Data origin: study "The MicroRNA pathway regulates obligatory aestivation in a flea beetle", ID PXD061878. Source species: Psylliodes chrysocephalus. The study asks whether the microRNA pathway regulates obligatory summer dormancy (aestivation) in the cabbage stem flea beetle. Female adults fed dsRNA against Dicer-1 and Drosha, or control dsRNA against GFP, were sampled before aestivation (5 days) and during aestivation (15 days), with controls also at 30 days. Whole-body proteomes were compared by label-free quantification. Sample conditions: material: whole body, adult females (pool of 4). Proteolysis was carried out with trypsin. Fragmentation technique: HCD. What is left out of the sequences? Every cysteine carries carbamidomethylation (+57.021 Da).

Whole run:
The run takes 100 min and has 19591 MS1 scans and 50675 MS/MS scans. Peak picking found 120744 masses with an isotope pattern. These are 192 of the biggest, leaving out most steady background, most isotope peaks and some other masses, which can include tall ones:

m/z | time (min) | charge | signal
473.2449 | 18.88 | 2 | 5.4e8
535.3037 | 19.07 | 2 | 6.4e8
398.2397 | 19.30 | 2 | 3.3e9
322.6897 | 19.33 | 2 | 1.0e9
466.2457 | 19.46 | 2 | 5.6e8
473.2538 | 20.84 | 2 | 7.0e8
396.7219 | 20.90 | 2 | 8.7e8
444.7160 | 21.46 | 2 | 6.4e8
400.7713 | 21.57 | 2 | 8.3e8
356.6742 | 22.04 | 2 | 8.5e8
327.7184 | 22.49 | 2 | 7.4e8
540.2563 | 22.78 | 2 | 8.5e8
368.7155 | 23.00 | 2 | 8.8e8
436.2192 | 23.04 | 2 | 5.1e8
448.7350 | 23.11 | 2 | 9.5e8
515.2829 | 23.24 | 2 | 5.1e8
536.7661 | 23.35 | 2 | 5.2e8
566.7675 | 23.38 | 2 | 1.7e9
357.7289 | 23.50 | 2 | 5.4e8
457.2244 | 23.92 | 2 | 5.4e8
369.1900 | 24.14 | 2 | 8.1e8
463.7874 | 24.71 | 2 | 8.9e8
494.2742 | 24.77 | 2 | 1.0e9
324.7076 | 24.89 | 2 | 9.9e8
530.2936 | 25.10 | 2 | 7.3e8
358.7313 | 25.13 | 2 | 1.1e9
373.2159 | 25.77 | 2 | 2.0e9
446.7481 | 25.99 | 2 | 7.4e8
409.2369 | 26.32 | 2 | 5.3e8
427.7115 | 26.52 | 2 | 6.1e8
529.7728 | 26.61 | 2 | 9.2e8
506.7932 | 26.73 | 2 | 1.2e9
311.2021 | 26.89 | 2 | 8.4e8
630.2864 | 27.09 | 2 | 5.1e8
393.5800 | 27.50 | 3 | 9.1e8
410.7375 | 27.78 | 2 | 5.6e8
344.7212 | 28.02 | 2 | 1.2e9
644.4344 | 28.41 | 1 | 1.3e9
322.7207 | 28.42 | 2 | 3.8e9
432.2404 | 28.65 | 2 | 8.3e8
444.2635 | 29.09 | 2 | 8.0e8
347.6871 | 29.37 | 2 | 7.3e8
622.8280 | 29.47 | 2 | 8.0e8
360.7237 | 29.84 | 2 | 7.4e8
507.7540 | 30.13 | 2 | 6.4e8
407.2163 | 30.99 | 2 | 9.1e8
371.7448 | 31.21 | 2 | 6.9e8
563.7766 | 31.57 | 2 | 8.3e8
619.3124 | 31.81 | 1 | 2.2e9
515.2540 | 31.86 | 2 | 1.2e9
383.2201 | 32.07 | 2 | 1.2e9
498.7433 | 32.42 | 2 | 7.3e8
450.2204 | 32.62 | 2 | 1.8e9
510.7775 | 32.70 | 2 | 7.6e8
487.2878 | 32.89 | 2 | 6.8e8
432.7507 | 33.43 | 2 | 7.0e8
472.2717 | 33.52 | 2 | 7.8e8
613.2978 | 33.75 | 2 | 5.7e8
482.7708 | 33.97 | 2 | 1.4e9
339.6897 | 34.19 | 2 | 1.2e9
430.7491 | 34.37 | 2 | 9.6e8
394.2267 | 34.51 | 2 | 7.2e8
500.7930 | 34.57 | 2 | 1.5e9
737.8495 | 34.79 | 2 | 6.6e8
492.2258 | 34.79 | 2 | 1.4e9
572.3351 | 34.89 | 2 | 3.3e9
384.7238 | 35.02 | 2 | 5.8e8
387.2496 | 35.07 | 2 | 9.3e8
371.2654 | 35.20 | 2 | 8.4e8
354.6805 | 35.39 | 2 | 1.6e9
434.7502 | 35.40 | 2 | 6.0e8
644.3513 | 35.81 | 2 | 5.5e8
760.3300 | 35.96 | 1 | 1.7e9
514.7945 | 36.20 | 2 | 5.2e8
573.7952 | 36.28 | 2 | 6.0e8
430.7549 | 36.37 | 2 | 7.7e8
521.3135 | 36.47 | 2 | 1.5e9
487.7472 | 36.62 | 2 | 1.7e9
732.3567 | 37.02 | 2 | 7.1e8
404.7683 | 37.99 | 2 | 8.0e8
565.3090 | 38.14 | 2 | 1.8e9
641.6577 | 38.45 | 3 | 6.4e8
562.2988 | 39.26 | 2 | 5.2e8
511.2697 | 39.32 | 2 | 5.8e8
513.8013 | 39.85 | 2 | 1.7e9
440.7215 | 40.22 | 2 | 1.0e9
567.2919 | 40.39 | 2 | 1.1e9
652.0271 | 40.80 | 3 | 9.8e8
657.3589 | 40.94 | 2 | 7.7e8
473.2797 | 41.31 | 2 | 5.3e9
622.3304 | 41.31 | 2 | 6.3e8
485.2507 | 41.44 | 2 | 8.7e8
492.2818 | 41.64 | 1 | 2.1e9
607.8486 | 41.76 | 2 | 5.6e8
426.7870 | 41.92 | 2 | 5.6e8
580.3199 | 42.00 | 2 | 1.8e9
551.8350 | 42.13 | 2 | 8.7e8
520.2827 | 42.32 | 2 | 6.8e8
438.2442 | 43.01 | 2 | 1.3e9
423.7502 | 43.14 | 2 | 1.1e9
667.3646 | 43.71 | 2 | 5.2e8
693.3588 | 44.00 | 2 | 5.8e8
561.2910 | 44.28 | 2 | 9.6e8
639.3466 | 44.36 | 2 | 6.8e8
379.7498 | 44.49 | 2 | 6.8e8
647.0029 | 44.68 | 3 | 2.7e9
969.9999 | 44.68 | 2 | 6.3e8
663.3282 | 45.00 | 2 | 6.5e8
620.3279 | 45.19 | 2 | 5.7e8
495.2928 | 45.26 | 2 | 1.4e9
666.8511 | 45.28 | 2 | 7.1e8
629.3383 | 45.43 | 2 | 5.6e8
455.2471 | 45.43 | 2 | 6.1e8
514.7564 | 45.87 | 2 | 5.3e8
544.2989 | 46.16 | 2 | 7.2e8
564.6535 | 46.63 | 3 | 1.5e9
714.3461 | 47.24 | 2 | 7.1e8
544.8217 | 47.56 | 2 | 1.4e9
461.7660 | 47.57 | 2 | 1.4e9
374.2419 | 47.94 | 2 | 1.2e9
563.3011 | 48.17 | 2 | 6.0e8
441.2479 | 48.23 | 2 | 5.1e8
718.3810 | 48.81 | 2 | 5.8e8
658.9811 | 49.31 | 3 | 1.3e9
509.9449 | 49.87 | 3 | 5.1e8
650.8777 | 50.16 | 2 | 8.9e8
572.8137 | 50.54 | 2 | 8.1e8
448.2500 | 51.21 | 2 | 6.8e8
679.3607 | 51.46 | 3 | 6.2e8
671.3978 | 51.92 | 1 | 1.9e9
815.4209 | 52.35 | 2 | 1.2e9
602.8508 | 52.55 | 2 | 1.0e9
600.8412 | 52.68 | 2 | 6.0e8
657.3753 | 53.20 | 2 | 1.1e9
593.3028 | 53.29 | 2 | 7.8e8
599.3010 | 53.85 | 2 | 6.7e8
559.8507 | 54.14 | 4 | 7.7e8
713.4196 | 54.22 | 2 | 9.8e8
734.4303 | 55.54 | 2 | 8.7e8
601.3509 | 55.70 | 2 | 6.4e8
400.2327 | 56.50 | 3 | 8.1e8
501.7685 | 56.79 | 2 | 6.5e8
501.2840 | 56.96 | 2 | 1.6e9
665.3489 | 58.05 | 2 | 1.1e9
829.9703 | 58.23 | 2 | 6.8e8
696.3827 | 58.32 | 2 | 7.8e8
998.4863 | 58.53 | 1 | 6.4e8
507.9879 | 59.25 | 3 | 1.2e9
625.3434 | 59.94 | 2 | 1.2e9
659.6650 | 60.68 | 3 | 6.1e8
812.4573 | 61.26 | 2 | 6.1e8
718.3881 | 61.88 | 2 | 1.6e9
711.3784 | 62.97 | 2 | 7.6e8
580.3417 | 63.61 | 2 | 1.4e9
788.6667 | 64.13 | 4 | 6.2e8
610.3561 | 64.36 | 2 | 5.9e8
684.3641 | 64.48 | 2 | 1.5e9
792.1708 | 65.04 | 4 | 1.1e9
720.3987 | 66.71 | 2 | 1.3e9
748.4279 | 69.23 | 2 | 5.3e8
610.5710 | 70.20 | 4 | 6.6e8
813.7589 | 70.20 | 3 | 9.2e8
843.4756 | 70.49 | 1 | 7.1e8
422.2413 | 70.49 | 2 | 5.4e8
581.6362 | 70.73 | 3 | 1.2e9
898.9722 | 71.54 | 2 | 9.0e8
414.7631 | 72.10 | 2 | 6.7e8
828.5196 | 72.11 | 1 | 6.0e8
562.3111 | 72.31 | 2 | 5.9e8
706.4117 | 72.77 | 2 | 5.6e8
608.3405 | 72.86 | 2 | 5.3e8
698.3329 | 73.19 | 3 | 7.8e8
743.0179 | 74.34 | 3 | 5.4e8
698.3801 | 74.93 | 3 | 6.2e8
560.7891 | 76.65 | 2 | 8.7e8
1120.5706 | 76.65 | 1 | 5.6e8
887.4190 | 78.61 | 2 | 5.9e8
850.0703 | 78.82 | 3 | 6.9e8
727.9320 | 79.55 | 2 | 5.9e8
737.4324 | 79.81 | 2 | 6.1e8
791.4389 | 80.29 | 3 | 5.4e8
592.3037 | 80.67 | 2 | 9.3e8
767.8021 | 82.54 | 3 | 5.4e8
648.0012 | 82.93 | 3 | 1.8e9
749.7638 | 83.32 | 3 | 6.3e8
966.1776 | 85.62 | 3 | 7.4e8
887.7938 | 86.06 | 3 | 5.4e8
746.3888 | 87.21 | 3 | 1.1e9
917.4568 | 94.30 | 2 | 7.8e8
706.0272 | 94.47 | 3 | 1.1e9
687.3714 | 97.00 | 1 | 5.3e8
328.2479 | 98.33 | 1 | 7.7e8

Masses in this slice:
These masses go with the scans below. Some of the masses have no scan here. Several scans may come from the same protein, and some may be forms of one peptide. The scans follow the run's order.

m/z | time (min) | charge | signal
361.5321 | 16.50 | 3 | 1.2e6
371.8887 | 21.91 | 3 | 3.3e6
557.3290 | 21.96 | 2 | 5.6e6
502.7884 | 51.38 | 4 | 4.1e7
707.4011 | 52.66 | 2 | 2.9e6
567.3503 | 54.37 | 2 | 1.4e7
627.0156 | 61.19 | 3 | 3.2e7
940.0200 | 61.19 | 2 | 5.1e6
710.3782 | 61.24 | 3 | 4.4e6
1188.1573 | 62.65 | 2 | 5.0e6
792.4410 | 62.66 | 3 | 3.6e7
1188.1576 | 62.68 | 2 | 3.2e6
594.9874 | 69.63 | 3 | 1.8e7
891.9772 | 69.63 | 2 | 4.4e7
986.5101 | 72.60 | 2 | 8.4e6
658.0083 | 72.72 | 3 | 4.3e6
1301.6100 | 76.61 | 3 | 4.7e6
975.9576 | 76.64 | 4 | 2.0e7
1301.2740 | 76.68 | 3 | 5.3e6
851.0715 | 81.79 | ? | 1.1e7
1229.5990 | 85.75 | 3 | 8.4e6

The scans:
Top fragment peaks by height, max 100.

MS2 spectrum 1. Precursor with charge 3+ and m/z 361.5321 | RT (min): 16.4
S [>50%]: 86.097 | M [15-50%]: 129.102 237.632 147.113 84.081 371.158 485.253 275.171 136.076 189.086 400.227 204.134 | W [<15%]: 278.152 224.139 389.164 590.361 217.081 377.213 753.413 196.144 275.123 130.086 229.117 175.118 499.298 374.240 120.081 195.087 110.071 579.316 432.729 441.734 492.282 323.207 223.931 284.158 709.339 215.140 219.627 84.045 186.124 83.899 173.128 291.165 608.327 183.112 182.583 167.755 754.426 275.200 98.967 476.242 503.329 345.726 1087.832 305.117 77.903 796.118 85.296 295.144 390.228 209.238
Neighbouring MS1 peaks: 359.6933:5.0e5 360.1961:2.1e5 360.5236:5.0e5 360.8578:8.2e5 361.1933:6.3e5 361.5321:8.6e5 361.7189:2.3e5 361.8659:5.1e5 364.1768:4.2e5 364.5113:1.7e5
Proposed peptide: LSEYSSLRK - 0.90
Labelled peaks: 86.097 is imm L/I, 129.102 is y(1)-H2O, 147.113 is y(1), 84.081 is imm K-NH3, 485.253 is y(8)^2, 136.076 is imm Y, 590.361 is y(5), 377.213 is y(6)^2, 753.413 is y(6), 130.086 is y(1)-NH3, 432.729 is y(7)-H2O^2, 441.734 is y(7)^2, 84.045 is imm E-H2O, 173.128 is a(2), 183.112 is b(2)-H2O, 476.242 is y(8)-H2O^2, 503.329 is y(4)

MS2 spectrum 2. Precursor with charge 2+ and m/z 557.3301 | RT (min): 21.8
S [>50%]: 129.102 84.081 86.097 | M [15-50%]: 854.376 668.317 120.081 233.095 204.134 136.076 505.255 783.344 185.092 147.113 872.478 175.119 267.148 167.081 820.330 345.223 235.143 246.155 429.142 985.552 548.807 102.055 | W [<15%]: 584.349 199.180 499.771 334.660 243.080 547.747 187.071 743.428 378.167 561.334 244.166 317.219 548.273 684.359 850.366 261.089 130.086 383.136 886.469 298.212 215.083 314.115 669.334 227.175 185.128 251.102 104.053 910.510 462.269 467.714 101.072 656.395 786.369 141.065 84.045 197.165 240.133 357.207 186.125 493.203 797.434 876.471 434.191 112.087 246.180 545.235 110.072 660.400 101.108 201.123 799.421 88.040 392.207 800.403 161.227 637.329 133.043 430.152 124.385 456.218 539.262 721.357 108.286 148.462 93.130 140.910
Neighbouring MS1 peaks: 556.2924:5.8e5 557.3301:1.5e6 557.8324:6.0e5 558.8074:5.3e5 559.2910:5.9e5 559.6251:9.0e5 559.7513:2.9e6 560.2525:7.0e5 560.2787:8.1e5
Proposed peptide: KLESPEIIGK - 0.99
From: Uncharacterized protein (PSYICH_LOCUS14928, A0A9P0GMS7)
Labelled peaks: 129.102 is y(1)-H2O, 84.081 is imm K-NH3, 86.097 is imm L/I, 204.134 is y(2), 147.113 is y(1), 872.478 is y(8), 985.552 is y(9), 548.807 is p-NH3^2, 102.055 is imm E, 743.428 is y(7), 317.219 is y(3), 684.359 is b(6), 130.086 is y(1)-NH3, 910.510 is b(8), 656.395 is y(6), 84.045 is imm E-H2O, 186.125 is y(2)-H2O, 797.434 is b(7), 101.108 is a(1)

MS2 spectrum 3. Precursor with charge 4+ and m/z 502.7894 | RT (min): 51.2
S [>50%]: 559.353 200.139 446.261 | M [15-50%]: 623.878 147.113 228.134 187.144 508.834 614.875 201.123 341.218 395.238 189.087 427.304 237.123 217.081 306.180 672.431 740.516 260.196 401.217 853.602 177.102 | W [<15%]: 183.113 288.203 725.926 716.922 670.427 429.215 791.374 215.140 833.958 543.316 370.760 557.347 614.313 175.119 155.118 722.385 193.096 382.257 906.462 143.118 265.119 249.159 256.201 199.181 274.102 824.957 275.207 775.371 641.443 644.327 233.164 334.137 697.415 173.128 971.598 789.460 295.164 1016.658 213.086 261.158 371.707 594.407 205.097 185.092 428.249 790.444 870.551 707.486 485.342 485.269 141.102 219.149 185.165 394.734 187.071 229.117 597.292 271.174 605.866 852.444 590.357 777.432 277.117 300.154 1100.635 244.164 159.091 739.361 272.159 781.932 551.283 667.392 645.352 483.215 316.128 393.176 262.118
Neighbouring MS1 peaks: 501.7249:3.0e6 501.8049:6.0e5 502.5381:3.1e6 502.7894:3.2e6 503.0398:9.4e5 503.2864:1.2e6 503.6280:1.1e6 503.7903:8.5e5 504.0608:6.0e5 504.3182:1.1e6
Proposed peptide: NLISEGFETYIVRPIKK at M+1 - 0.99
From: Uncharacterized protein (PSYICH_LOCUS14928, A0A9P0GMS7)
Labelled peaks: 559.353 is y(9)^2, 200.139 is a(2), 623.878 is y(10)^2, 147.113 is y(1), 228.134 is b(2), 508.834 is y(8)^2, 614.875 is y(10)-H2O^2, 201.123 is IS internal, 341.218 is b(3), 189.087 is SE-CO internal, 427.304 is y(7)^2, 237.123 is TY-CO internal, 217.081 is SE internal, 740.516 is y(6), 853.602 is y(7), 177.102 is GF-CO internal, 183.113 is IS-H2O internal, 725.926 is y(12)^2, 716.922 is y(12)-H2O^2, 833.958 is y(14)^2, 370.760 is y(6)^2, 614.313 is b(6), 265.119 is TY internal, 274.102 is SEG internal, 824.957 is y(14)-H2O^2, 275.207 is y(2), 641.443 is y(5), 334.137 is EGF internal, 697.415 is y(11)^2, 173.128 is IS-CO internal, 1016.658 is y(8), 205.097 is GF internal, 428.249 is b(4), 790.444 is y(13)^2, 485.342 is y(4), 187.071 is EG internal, 597.292 is b(6)-NH3, 277.117 is FE internal, 781.932 is y(13)-NH3^2, 316.128 is EGF-H2O internal

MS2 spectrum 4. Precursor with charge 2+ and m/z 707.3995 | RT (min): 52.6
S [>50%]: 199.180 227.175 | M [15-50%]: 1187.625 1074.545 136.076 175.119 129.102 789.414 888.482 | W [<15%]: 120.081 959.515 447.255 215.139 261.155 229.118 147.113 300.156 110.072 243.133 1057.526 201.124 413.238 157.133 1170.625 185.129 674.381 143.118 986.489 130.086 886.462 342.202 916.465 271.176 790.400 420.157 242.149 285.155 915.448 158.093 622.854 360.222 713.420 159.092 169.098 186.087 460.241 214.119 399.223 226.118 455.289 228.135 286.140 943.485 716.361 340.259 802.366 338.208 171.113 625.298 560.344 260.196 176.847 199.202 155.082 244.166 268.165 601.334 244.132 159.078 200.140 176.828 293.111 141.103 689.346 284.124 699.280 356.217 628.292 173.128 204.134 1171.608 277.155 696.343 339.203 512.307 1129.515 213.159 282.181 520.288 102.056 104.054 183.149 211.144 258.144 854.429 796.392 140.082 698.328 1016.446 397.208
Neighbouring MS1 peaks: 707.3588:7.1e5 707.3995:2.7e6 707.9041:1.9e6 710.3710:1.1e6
Proposed peptide: IIIDAVN(deam)NLSVNK - 0.95
From: Uncharacterized protein (PSYICH_LOCUS14928, A0A9P0GMS7)
Labelled peaks: 199.180 is a(2), 227.175 is b(2), 1187.625 is y(11), 1074.545 is y(10), 129.102 is y(1)-H2O, 789.414 is y(7), 888.482 is y(8), 959.515 is y(9), 447.255 is y(4), 261.155 is y(2), 229.118 is ID internal, 147.113 is y(1), 300.156 is IDA internal, 1057.526 is y(10)-NH3, 201.124 is LS internal, 413.238 is IIDA internal, 674.381 is y(6), 143.118 is AV-CO internal, 130.086 is y(1)-NH3, 342.202 is IID internal, 360.222 is y(3), 214.119 is VN internal, 399.223 is IDAV internal, 455.289 is b(4), 228.135 is NL internal, 286.140 is DAV internal, 340.259 is b(3), 171.113 is AV internal, 560.344 is y(5), 244.132 is y(2)-NH3, 200.140 is NL-CO internal, 173.128 is LS-CO internal

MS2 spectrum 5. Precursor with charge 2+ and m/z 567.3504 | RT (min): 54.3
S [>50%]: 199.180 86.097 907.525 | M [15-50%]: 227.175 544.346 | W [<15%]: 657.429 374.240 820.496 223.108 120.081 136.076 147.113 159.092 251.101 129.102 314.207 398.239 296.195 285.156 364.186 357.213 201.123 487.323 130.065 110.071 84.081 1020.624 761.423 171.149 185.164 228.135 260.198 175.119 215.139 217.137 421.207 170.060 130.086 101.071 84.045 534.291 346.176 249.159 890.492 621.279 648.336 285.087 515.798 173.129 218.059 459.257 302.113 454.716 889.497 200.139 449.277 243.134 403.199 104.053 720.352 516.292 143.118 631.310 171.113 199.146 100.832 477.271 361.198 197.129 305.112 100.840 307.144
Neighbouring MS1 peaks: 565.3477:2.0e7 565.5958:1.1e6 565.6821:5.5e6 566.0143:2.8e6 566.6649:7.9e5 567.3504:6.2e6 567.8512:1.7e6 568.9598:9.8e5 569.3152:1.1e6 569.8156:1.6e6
Proposed peptide: LISYIGLNLK - 0.99
From: Uncharacterized protein (PSYICH_LOCUS14928, A0A9P0GMS7)
Labelled peaks: 199.180 is a(2), 86.097 is imm L/I, 907.525 is y(8), 227.175 is b(2), 544.346 is y(5), 657.429 is y(6), 374.240 is y(3), 820.496 is y(7), 223.108 is SY-CO internal, 136.076 is imm Y, 147.113 is y(1), 251.101 is SY internal, 129.102 is y(1)-H2O, 314.207 is b(3), 398.239 is IGLN internal, 296.195 is b(3)-H2O, 285.156 is GLN internal, 364.186 is ISY internal, 357.213 is y(3)-NH3, 201.123 is IS internal, 487.323 is y(4), 84.081 is imm K-NH3, 228.135 is LN internal, 260.198 is y(2), 421.207 is SYIG internal, 130.086 is y(1)-NH3, 346.176 is ISY-H2O internal, 890.492 is y(8)-NH3, 173.129 is IS-CO internal, 459.257 is b(4)-H2O, 200.139 is LN-CO internal, 449.277 is a(4), 143.118 is IG-CO internal, 171.113 is IG internal, 477.271 is b(4)

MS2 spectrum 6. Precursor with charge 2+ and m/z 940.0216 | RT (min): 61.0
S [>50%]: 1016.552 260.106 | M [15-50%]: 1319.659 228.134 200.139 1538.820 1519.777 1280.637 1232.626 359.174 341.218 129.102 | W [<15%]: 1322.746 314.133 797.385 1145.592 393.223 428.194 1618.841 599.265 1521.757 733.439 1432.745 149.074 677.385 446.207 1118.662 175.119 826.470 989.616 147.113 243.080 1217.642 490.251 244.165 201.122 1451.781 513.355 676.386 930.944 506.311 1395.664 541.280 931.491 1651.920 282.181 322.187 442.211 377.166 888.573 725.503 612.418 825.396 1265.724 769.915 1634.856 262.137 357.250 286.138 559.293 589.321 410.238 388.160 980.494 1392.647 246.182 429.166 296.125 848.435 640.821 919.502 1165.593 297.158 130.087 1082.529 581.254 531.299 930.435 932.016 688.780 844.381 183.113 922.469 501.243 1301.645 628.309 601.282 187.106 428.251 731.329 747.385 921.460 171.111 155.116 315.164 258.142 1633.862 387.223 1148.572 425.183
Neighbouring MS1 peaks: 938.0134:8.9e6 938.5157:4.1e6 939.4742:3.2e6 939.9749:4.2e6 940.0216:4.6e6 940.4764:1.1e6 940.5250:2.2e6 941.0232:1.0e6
Proposed peptide: NLISEGFETYIVRPIK - 0.99
From: Uncharacterized protein (PSYICH_LOCUS14928, A0A9P0GMS7)
Labelled peaks: 228.134 is b(2), 200.139 is a(2), 1538.820 is y(13), 341.218 is b(3), 129.102 is y(1)-H2O, 1322.746 is y(11), 1118.662 is y(9), 989.616 is y(8), 147.113 is y(1), 1451.781 is y(12), 513.355 is y(4), 1651.920 is y(14), 888.573 is y(7), 725.503 is y(6), 612.418 is y(5), 1265.724 is y(10), 769.915 is y(13)^2, 357.250 is y(3), 410.238 is b(4)-H2O, 130.087 is y(1)-NH3, 428.251 is b(4)
Likely co-fragmented peptide: IGDPTDPTSFTSAVIDDK/2 at m/z 939.95, with 171.111 is b(2), 262.137 is y(2), 286.138 is b(3), 377.166 is y(3), 490.251 is y(4), 589.321 is y(5), 599.265 is b(6), 747.385 is y(7), 848.435 is y(8), 1082.529 is y(10), 1280.637 is y(12), 1395.664 is y(13)

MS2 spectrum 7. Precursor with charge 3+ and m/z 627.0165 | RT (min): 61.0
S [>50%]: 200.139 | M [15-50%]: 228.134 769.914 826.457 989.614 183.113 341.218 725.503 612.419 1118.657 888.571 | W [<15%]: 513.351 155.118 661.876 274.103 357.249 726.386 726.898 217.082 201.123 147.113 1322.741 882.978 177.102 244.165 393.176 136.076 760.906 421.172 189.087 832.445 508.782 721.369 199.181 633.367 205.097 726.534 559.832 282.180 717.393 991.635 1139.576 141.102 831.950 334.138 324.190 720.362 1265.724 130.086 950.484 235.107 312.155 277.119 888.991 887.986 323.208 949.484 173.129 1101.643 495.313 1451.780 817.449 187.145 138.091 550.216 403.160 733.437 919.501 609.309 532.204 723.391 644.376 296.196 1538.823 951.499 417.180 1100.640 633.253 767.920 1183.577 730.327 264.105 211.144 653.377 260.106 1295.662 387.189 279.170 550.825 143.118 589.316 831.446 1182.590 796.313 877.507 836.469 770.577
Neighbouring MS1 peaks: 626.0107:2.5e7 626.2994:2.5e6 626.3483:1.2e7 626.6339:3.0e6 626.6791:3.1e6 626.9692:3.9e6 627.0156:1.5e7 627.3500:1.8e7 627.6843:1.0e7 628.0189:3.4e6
The same neutral mass as scan 6, at another charge and at about the same time. Shared peaks include scan 6's y(7), y(8), y(9), y(10), y(11), y(12), y(13) and y(13)^2.
Proposed peptide: NLISEGFETYIVRPIK - 0.99
From: Uncharacterized protein (PSYICH_LOCUS14928, A0A9P0GMS7)
Labelled peaks: 200.139 is a(2), 228.134 is b(2), 769.914 is y(13)^2, 826.457 is y(14)^2, 989.614 is y(8), 183.113 is IS-H2O internal, 341.218 is b(3), 725.503 is y(6), 612.419 is y(5), 1118.657 is y(9), 888.571 is y(7), 513.351 is y(4), 661.876 is y(11)^2, 274.103 is SEG internal, 357.249 is y(3), 217.082 is SE internal, 201.123 is IS internal, 147.113 is y(1), 1322.741 is y(11), 177.102 is GF-CO internal, 136.076 is imm Y, 760.906 is y(13)-H2O^2, 421.172 is SEGF internal, 189.087 is SE-CO internal, 633.367 is y(10)^2, 205.097 is GF internal, 559.832 is y(9)^2, 717.393 is y(12)-H2O^2, 334.138 is EGF internal, 324.190 is b(3)-NH3, 1265.724 is y(10), 130.086 is y(1)-NH3, 277.119 is FE internal, 323.208 is b(3)-H2O, 173.129 is IS-CO internal, 1101.643 is y(9)-H2O M+1, 495.313 is y(8)^2, 1451.780 is y(12), 817.449 is y(14)-H2O^2, 1538.823 is y(13), 1100.640 is y(9)-H2O, 211.144 is PI internal, 387.189 is ISEG internal, 550.825 is y(9)-H2O^2

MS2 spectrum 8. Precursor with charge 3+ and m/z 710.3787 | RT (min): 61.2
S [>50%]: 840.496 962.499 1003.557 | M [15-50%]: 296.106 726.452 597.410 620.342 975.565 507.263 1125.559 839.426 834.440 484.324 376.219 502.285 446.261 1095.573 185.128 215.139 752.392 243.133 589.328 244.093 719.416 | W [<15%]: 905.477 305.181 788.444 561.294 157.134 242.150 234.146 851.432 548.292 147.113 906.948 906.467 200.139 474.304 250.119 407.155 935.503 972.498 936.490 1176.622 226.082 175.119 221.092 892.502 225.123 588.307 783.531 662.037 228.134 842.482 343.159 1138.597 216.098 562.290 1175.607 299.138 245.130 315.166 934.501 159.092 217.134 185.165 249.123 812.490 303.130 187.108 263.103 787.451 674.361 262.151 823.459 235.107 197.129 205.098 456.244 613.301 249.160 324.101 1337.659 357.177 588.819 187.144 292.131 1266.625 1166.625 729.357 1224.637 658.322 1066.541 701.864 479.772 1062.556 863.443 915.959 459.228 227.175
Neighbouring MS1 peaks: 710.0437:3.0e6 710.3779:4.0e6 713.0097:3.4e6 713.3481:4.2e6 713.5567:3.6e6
Proposed peptide: RLTILENYYGADVIMAASK at M+1 - 0.99
From: Uncharacterized protein (PSYICH_LOCUS14928, A0A9P0GMS7)
Labelled peaks: 840.496 is b(7), 962.499 is y(10), 1003.557 is b(8), 726.452 is b(6), 597.410 is b(5), 620.342 is y(6), 975.565 is a(8), 507.263 is y(5), 1125.559 is y(11), 834.440 is y(8), 484.324 is b(4), 376.219 is y(4), 502.285 is b(8)^2, 215.139 is LT internal, 243.133 is LE internal, 244.093 is EN internal, 719.416 is y(7), 905.477 is y(9), 305.181 is y(3), 234.146 is y(2), 147.113 is y(1), 407.155 is ENY internal, 226.082 is EN-H2O internal, 221.092 is YG internal, 225.123 is LE-H2O internal, 343.159 is GADV internal, 216.098 is EN-CO internal, 245.130 is y(5)-H2O^2, 823.459 is b(7)-NH3, 197.129 is LT-H2O internal, 357.177 is LEN internal, 187.144 is LT-CO internal, 292.131 is YGA internal, 1166.625 is b(9), 459.228 is DVIM internal, 227.175 is IL internal

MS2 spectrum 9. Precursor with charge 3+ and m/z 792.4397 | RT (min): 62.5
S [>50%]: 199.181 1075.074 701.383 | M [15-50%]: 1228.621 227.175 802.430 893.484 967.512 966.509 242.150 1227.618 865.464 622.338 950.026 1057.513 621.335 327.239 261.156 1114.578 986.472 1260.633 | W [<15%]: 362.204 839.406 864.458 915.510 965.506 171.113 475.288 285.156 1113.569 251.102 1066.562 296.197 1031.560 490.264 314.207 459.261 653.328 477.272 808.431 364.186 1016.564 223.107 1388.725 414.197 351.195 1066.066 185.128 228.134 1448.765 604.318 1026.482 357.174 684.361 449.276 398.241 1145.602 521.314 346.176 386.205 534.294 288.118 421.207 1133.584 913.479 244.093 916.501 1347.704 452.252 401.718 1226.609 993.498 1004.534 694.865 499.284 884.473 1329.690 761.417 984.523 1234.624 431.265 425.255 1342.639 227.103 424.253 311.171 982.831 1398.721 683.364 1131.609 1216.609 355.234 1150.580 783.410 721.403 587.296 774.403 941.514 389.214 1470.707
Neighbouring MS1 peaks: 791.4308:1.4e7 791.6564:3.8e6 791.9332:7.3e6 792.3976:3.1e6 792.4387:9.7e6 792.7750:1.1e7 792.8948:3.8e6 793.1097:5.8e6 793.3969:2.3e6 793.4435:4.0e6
Relative to scan 5, the neutral mass is about 1241.61 Da heavier. The peaks in common include that scan's b(2), b(3) and b(4). Shifted by that mass: scan 5's y(1) to 1388.725 (y(12) here).
Proposed peptide: LISYIGLNLKDETITPELTNK - 0.99
From: Uncharacterized protein (PSYICH_LOCUS14928, A0A9P0GMS7)
Labelled peaks: 199.181 is a(2), 1075.074 is y(19)^2, 701.383 is y(6), 227.175 is b(2), 802.430 is y(7), 893.484 is y(16)^2, 950.026 is y(17)^2, 261.156 is y(2), 1260.633 is y(11), 362.204 is y(3), 915.510 is y(8), 171.113 is IG internal, 475.288 is y(4), 285.156 is GLN internal, 251.102 is SY internal, 1066.562 is y(19)-NH3^2, 296.197 is b(3)-H2O, 1031.560 is y(18)^2, 314.207 is b(3), 459.261 is b(4)-H2O, 477.272 is b(4), 808.431 is y(14)^2, 364.186 is ISY internal, 1016.564 is y(9), 223.107 is SY-CO internal, 1388.725 is y(12), 351.195 is y(6)^2, 1066.066 is y(19)-H2O^2, 228.134 is LN internal, 684.361 is y(6)-NH3, 449.276 is a(4), 398.241 is IGLN internal, 1145.602 is y(10), 346.176 is ISY-H2O internal, 421.207 is SYIG internal, 401.718 is y(7)^2, 694.865 is y(12)^2, 884.473 is y(16)-H2O^2, 227.103 is PE internal, 1131.609 is y(20)^2, 941.514 is y(17)-NH3^2

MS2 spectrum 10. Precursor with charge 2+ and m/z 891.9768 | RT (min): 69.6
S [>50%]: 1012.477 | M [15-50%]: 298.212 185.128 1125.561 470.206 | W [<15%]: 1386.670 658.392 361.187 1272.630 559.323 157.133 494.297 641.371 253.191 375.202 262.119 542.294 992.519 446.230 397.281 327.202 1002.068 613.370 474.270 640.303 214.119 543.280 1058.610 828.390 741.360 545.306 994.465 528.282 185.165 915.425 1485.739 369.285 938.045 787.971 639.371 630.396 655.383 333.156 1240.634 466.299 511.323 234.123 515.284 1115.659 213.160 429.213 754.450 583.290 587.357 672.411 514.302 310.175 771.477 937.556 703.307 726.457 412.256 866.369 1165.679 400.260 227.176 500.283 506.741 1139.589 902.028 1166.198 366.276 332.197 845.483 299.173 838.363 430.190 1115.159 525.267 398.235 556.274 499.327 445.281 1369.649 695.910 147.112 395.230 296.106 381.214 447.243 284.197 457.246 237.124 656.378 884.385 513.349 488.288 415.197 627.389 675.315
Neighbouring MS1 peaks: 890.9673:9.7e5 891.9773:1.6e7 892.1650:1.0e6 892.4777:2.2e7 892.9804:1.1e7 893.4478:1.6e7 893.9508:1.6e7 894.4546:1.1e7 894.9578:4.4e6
Proposed peptide: ALLVNFIPSSTGICYK - 0.99
From: Uncharacterized protein (PSYICH_LOCUS14928, A0A9P0GMS7)
Labelled peaks: 1012.477 is y(9), 298.212 is b(3), 185.128 is b(2), 1125.561 is y(10), 470.206 is y(3), 1386.670 is y(12), 658.392 is b(6), 361.187 is VNF internal, 1272.630 is y(11), 157.133 is a(2), 494.297 is b(5)-NH3, 641.371 is b(6)-NH3, 375.202 is NFI internal, 262.119 is NF internal, 397.281 is b(4), 327.202 is LVN internal, 474.270 is LVNF internal, 214.119 is VN internal, 543.280 is PSSTGI internal, 828.390 is y(7), 741.360 is y(6), 994.465 is y(9)-H2O, 185.165 is LV-CO internal, 915.425 is y(8), 1485.739 is y(13), 369.285 is a(4), 630.396 is a(6), 511.323 is b(5), 234.123 is NF-CO internal, 213.160 is LV internal, 754.450 is b(7)-NH3, 583.290 is y(4), 310.175 is y(2), 771.477 is b(7), 937.556 is b(9)-H2O, 227.176 is LL internal, 506.741 is y(9)^2, 430.190 is PSSTG internal, 1369.649 is y(12)-NH3, 147.112 is y(1)

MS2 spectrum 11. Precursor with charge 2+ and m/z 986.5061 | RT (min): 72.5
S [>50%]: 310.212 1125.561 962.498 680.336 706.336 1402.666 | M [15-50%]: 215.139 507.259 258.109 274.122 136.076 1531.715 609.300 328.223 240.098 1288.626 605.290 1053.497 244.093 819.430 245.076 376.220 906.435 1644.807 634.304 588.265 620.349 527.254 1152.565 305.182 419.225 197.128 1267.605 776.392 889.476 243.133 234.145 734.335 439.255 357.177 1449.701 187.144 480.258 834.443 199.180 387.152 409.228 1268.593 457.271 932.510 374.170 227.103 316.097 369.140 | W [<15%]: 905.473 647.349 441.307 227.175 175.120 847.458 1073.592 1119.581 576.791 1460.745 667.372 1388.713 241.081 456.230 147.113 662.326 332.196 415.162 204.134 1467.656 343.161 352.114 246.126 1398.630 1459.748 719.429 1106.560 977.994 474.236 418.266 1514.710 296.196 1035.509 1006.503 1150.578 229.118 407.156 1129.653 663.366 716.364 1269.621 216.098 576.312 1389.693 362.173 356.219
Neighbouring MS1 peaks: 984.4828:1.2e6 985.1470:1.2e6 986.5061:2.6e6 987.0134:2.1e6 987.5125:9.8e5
Proposed peptide: LTILENYYGADVIMAASK - 0.99
From: Uncharacterized protein (PSYICH_LOCUS14928, A0A9P0GMS7)
Labelled peaks: 310.212 is b(3)-H2O, 1125.561 is y(11), 962.498 is y(10), 1402.666 is y(13), 215.139 is b(2), 507.259 is y(5), 274.122 is MAA internal, 136.076 is imm Y, 1531.715 is y(14), 328.223 is b(3), 1288.626 is y(12), 244.093 is GAD internal, 376.220 is y(4), 1644.807 is y(15), 620.349 is y(6), 305.182 is y(3), 197.128 is b(2)-H2O, 234.145 is y(2), 357.177 is LEN internal, 187.144 is a(2), 834.443 is y(8), 905.473 is y(9), 441.307 is b(4), 847.458 is b(7), 667.372 is b(6)-NH3, 147.113 is y(1), 343.161 is GADV internal, 977.994 is p-NH3^2, 407.156 is ENY internal, 356.219 is ILE internal

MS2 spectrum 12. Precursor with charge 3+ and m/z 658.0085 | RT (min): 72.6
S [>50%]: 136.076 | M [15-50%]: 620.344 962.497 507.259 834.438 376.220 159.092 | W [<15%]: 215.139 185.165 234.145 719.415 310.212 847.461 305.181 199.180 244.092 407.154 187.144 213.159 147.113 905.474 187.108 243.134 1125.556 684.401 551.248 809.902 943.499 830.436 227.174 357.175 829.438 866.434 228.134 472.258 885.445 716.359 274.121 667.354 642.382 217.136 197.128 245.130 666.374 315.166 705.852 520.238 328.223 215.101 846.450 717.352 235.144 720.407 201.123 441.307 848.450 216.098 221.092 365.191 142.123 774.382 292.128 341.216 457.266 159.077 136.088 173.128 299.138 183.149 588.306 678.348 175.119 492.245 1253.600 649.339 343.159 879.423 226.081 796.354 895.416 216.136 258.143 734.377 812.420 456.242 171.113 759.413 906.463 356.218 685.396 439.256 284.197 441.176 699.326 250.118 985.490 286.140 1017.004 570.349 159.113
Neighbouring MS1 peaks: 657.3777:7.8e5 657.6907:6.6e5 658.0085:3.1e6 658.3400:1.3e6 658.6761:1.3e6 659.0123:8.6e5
The same neutral mass as scan 11, at another charge and at about the same time. Recurring here: scan 11's y(3), y(4), y(5), y(6), y(8), y(9), y(10) and y(11).
Proposed peptide: LTILENYYGADVIMAASK - 0.99
From: Uncharacterized protein (PSYICH_LOCUS14928, A0A9P0GMS7)
Labelled peaks: 136.076 is imm Y, 620.344 is y(6), 962.497 is y(10), 507.259 is y(5), 834.438 is y(8), 376.220 is y(4), 215.139 is b(2), 185.165 is VI-CO internal, 234.145 is y(2), 719.415 is y(7), 310.212 is b(3)-H2O, 847.461 is b(7), 305.181 is y(3), 199.180 is IL-CO internal, 244.092 is EN internal, 407.154 is ENY internal, 187.144 is a(2), 213.159 is VI internal, 147.113 is y(1), 905.474 is y(9), 187.108 is DV-CO internal, 243.134 is LE internal, 1125.556 is y(11), 830.436 is b(7)-NH3, 227.174 is IL internal, 357.175 is LEN internal, 829.438 is b(7)-H2O, 274.121 is MAA internal, 197.128 is b(2)-H2O, 245.130 is y(5)-H2O^2, 666.374 is b(6)-H2O, 520.238 is LENY internal, 328.223 is b(3), 215.101 is DV internal, 441.307 is b(4), 216.098 is EN-CO internal, 221.092 is YG internal, 292.128 is YGA internal, 457.266 is TILE internal, 159.077 is AS internal, 1253.600 is b(11), 343.159 is GADV internal, 226.081 is EN-H2O internal, 216.136 is y(2)-H2O, 356.218 is ILE internal, 441.176 is NYY internal, 286.140 is ADV internal, 570.349 is b(5)

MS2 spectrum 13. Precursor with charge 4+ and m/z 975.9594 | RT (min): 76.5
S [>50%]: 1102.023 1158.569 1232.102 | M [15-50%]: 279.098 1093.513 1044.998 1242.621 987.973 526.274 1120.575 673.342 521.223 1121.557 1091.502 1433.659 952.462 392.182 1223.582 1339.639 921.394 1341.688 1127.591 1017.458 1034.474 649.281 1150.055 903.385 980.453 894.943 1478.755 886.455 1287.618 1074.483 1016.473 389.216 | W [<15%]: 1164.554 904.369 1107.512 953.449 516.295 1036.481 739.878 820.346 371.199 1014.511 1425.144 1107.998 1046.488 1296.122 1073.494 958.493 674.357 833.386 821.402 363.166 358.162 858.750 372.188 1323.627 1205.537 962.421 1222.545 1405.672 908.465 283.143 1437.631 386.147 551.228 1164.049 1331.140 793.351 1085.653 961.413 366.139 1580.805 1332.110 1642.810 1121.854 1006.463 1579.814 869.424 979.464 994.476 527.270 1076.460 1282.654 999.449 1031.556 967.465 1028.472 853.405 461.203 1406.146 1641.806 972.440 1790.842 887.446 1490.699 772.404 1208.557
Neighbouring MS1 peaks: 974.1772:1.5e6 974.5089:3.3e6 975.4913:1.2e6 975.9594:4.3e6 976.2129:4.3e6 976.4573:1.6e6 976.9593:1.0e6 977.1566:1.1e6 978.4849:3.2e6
Proposed peptide: YDLEQGNTIGMSQFLNNADFYHVDLQNVFHQNK at M+1 - 0.99
From: Uncharacterized protein (PSYICH_LOCUS14928, A0A9P0GMS7)
Labelled peaks: 1102.023 is y(18)^2, 1158.569 is y(19)^2, 1232.102 is y(20)^2, 279.098 is b(2), 1093.513 is y(18)-NH3^2, 1044.998 is y(17)^2, 1242.621 is y(10), 987.973 is y(16)^2, 526.274 is y(4), 673.342 is y(5), 521.223 is b(4), 1091.502 is b(10), 1433.659 is y(24)^2, 952.462 is y(15)^2, 392.182 is b(3), 1223.582 is y(20)-NH3^2, 1339.639 is y(22)^2, 921.394 is b(8), 1341.688 is y(11), 1127.591 is y(9), 1017.458 is b(9)-NH3, 1034.474 is b(9), 649.281 is b(5), 1150.055 is y(19)-NH3^2, 903.385 is b(8)-H2O, 894.943 is y(14)^2, 1478.755 is y(12), 886.455 is y(7), 1287.618 is y(21)-NH3^2, 1074.483 is b(10)-NH3, 1016.473 is b(9)-H2O, 389.216 is y(3), 904.369 is b(8)-NH3, 1036.481 is y(17)-NH3^2, 739.878 is y(12)^2, 820.346 is b(7), 1014.511 is y(8), 1425.144 is y(24)-NH3^2, 1296.122 is y(21)^2, 1073.494 is b(10)-H2O, 821.402 is y(13)^2, 363.166 is SQF internal, 358.162 is DLE internal, 372.188 is y(3)-NH3, 1222.545 is b(11), 1437.631 is b(13), 1331.140 is y(22)-NH3^2, 1642.810 is y(13) M+1, 869.424 is y(7)-NH3, 979.464 is y(16)-NH3^2, 1641.806 is y(13), 772.404 is y(6)

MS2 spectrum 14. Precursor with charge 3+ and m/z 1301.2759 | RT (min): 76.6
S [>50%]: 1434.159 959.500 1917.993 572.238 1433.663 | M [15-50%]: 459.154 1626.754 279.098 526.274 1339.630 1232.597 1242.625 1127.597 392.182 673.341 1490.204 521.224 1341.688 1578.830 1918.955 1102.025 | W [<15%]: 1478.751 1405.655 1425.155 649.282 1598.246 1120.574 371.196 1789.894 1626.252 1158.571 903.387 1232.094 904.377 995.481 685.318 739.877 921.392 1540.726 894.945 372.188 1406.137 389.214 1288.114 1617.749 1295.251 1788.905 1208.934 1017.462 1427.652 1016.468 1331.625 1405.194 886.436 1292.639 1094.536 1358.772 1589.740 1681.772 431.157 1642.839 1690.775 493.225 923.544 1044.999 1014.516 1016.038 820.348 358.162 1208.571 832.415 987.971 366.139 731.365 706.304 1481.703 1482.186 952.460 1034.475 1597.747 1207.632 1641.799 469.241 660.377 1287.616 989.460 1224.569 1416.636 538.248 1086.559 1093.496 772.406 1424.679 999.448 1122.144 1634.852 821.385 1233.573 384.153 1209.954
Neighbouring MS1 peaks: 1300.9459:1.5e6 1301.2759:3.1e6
Proposed peptide: YDLEQGNTIGMSQFLNNADFYHVDLQNVFHQNK at M+2 - 0.95; else YDLEQGNTIGMSQ(deam)FLNNADFYHVDLQNVFHQNK at M+1 - 0.05
From: Uncharacterized protein (PSYICH_LOCUS14928, A0A9P0GMS7)
Labelled peaks for the first candidate: 1434.159 is y(24)^2 M+1, 1433.663 is y(24)^2, 1626.754 is y(28)^2 M+1, 279.098 is b(2), 526.274 is y(4), 1339.630 is y(22)^2, 1232.597 is y(20)^2 M+1, 1242.625 is y(10), 1127.597 is y(9), 392.182 is b(3), 673.341 is y(5), 1490.204 is y(25)^2, 521.224 is b(4), 1341.688 is y(11), 1102.025 is y(18)^2, 1478.751 is y(12), 1425.155 is y(24)-NH3^2, 649.282 is b(5), 1598.246 is y(27)^2 M+1, 1789.894 is y(14) M+1, 1626.252 is y(28)^2, 1158.571 is y(19)^2, 903.387 is b(8)-H2O, 1232.094 is y(20)^2, 904.377 is b(8)-NH3, 739.877 is y(12)^2, 921.392 is b(8), 1540.726 is y(26)^2, 894.945 is y(14)^2, 372.188 is y(3)-NH3, 389.214 is y(3), 1288.114 is y(21)-NH3^2 M+1, 1617.749 is y(28)-NH3^2, 1788.905 is y(14), 1017.462 is b(9)-NH3, 1016.468 is b(9)-H2O, 886.436 is y(7), 1681.772 is y(29)-NH3^2, 493.225 is a(4), 1044.999 is y(17)^2, 1014.516 is y(8), 820.348 is b(7), 358.162 is DLE internal, 987.971 is y(16)^2, 731.365 is y(12)-NH3^2, 706.304 is b(6), 1481.703 is y(25)-NH3^2, 952.460 is y(15)^2, 1034.475 is b(9), 1597.747 is y(27)^2, 1641.799 is y(13), 1287.616 is y(21)-NH3^2, 1093.496 is y(18)-NH3^2, 772.406 is y(6), 1424.679 is y(24)-H2O^2

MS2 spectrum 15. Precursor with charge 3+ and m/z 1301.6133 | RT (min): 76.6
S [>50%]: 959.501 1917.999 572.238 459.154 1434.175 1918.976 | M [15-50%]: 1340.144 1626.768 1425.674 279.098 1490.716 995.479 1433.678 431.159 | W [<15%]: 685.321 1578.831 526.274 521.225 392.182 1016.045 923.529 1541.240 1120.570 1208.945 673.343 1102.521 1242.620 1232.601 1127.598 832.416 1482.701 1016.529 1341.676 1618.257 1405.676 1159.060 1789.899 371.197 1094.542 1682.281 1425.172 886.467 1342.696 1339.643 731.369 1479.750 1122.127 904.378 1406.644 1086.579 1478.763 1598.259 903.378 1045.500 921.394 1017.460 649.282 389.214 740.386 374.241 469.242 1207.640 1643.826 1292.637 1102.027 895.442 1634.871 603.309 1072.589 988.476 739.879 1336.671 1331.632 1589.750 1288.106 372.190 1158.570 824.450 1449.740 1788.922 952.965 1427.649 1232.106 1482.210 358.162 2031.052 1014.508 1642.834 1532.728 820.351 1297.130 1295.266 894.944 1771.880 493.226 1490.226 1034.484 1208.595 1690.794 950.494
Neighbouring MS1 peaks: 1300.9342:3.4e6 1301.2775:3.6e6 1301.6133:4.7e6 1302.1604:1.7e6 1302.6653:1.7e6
Proposed peptide: YDLEQGNTIGMSQFLNN(deam)ADFYHVDLQNVFHQNK at M+2 - 0.55; else YDLEQGNTIGMSQFLN(deam)NADFYHVDLQNVFHQNK at M+2 - 0.25; else YDLEQGNTIGMSQ(deam)FLNNADFYHVDLQNVFHQNK at M+2 - 0.10
From: Uncharacterized protein (PSYICH_LOCUS14928, A0A9P0GMS7)
Labelled peaks for the first candidate: 1434.175 is y(24)^2, 1340.144 is y(22)^2, 1626.768 is y(28)^2, 1425.674 is y(24)-NH3^2, 279.098 is b(2), 1490.716 is y(25)^2, 526.274 is y(4), 521.225 is b(4), 392.182 is b(3), 1541.240 is y(26)^2, 673.343 is y(5), 1102.521 is y(18)^2, 1242.620 is y(10), 1232.601 is y(20)^2, 1127.598 is y(9), 1482.701 is y(25)-NH3^2 M+1, 1341.676 is y(11), 1618.257 is y(28)-NH3^2, 1405.676 is y(23)^2, 1159.060 is y(19)^2, 371.197 is LEQ internal, 1682.281 is y(29)-NH3^2, 1425.172 is y(24)-H2O^2, 886.467 is y(7), 731.369 is y(12)-NH3^2, 904.378 is b(8)-NH3, 1478.763 is y(12), 1598.259 is y(27)^2, 903.378 is b(8)-H2O, 1045.500 is y(17)^2, 921.394 is b(8), 1017.460 is b(9)-NH3, 649.282 is b(5), 389.214 is y(3), 740.386 is y(12)^2 M+1, 895.442 is y(14)^2 M+1, 739.879 is y(12)^2, 1331.632 is y(22)-NH3^2, 1589.750 is y(27)-NH3^2, 1288.106 is y(21)-NH3^2, 372.190 is y(3)-NH3, 1482.210 is y(25)-NH3^2, 358.162 is DLE internal, 1014.508 is y(8), 1532.728 is y(26)-NH3^2, 820.351 is b(7), 1295.266 is p-NH3^3, 894.944 is y(14)^2, 1771.880 is y(14)-NH3, 1034.484 is b(9), 1690.794 is y(29)^2

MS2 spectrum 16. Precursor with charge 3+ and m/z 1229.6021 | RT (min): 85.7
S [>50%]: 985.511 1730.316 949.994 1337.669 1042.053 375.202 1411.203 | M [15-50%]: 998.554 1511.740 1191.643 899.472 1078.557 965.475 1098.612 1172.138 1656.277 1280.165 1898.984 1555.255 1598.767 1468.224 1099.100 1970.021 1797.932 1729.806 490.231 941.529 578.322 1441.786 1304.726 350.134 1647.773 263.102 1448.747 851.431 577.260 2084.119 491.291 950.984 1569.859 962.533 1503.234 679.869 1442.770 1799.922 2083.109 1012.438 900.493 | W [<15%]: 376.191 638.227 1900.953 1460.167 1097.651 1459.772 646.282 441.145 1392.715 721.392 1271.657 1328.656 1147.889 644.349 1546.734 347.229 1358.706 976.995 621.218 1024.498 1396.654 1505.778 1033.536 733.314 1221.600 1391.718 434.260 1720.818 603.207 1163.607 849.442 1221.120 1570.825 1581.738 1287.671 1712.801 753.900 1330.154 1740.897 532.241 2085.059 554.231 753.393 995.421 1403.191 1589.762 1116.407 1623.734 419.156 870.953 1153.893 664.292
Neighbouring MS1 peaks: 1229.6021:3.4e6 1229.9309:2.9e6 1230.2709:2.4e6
Proposed peptide: NIFDSSSNFDTDFLLATGGNGAHLLLNCLSGSSLK at M+1 - 0.99
From: Uncharacterized protein (PSYICH_LOCUS14928, A0A9P0GMS7)
Labelled peaks: 985.511 is y(20)^2, 1730.316 is y(33)^2 M+1, 949.994 is y(19)^2, 1337.669 is y(26)^2, 1042.053 is y(21)^2, 375.202 is b(3), 1411.203 is y(27)^2, 1511.740 is y(29)^2, 1191.643 is y(11), 899.472 is y(18)^2, 1078.557 is y(10), 965.475 is y(9), 1098.612 is y(22)^2, 1172.138 is y(23)^2, 1656.277 is y(32)^2, 1280.165 is y(25)^2, 1898.984 is y(19), 1555.255 is y(30)^2, 1598.767 is y(31)^2, 1468.224 is y(28)^2, 1970.021 is y(20), 1797.932 is y(18), 1729.806 is y(33)^2, 490.231 is b(4), 578.322 is y(6), 1441.786 is y(13), 1304.726 is y(12), 350.134 is FDS internal, 1647.773 is y(32)-NH3^2, 263.102 is FD internal, 851.431 is y(8), 577.260 is b(5), 2084.119 is y(21) M+1, 491.291 is y(5), 1569.859 is y(15), 1503.234 is y(29)-NH3^2, 2083.109 is y(21), 1012.438 is b(9), 646.282 is b(6)-H2O, 721.392 is y(13)^2, 1271.657 is y(25)-NH3^2, 1328.656 is y(26)-H2O^2, 644.349 is y(12)-NH3^2, 1546.734 is y(30)-NH3^2, 347.229 is y(3), 976.995 is y(20)-NH3^2, 1033.536 is y(21)-NH3^2, 733.314 is b(7)-H2O, 434.260 is y(4), 1720.818 is y(33)-H2O^2, 1163.607 is y(23)-NH3^2, 1221.120 is y(24)-NH3^2, 1740.897 is y(17), 995.421 is b(9)-NH3, 1589.762 is b(30)-NH3^2, 870.953 is y(17)^2, 664.292 is b(6)

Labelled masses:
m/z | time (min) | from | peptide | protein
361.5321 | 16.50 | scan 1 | LSEYSSLRK | -
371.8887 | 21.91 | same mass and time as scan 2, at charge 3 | KLESPEIIGK | Uncharacterized protein (A0A9P0GMS7)
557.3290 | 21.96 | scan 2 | KLESPEIIGK | Uncharacterized protein (A0A9P0GMS7)
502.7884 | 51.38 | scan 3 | NLISEGFETYIVRPIKK at M+1 | Uncharacterized protein (A0A9P0GMS7)
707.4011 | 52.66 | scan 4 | IIIDAVN(deam)NLSVNK | Uncharacterized protein (A0A9P0GMS7)
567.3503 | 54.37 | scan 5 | LISYIGLNLK | Uncharacterized protein (A0A9P0GMS7)
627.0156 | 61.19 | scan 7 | NLISEGFETYIVRPIK | Uncharacterized protein (A0A9P0GMS7)
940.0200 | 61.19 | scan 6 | NLISEGFETYIVRPIK | Uncharacterized protein (A0A9P0GMS7)
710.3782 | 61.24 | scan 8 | RLTILENYYGADVIMAASK at M+1 | Uncharacterized protein (A0A9P0GMS7)
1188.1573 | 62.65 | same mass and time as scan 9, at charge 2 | LISYIGLNLKDETITPELTNK | Uncharacterized protein (A0A9P0GMS7)
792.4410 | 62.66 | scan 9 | LISYIGLNLKDETITPELTNK | Uncharacterized protein (A0A9P0GMS7)
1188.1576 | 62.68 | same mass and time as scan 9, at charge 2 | LISYIGLNLKDETITPELTNK | Uncharacterized protein (A0A9P0GMS7)
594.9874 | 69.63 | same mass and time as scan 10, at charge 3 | ALLVNFIPSSTGICYK | Uncharacterized protein (A0A9P0GMS7)
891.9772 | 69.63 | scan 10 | ALLVNFIPSSTGICYK | Uncharacterized protein (A0A9P0GMS7)
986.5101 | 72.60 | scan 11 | LTILENYYGADVIMAASK | Uncharacterized protein (A0A9P0GMS7)
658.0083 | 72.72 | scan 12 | LTILENYYGADVIMAASK | Uncharacterized protein (A0A9P0GMS7)
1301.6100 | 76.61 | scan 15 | YDLEQGNTIGMSQFLNN(deam)ADFYHVDLQNVFHQNK at M+2 (uncertain) | Uncharacterized protein (A0A9P0GMS7)
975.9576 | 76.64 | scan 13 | YDLEQGNTIGMSQFLNNADFYHVDLQNVFHQNK at M+1 | Uncharacterized protein (A0A9P0GMS7)
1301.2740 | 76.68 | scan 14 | YDLEQGNTIGMSQFLNNADFYHVDLQNVFHQNK at M+2 | Uncharacterized protein (A0A9P0GMS7)
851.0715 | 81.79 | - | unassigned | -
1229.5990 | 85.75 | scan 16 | NIFDSSSNFDTDFLLATGGNGAHLLLNCLSGSSLK at M+1 | Uncharacterized protein (A0A9P0GMS7)

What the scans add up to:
- Scans 2, 3, 4, 5, 6, 7, 8, 9, 10, 11, 12, 13, 14, 15 and 16: 11 peptides of Uncharacterized protein (PSYICH_LOCUS14928, A0A9P0GMS7). These scans cover residues 1364-1384, 1508-1542, 1560-1592, 1600-1616, 1630-1652, 1710-1728 and 1782-1797 of its 2132 residues.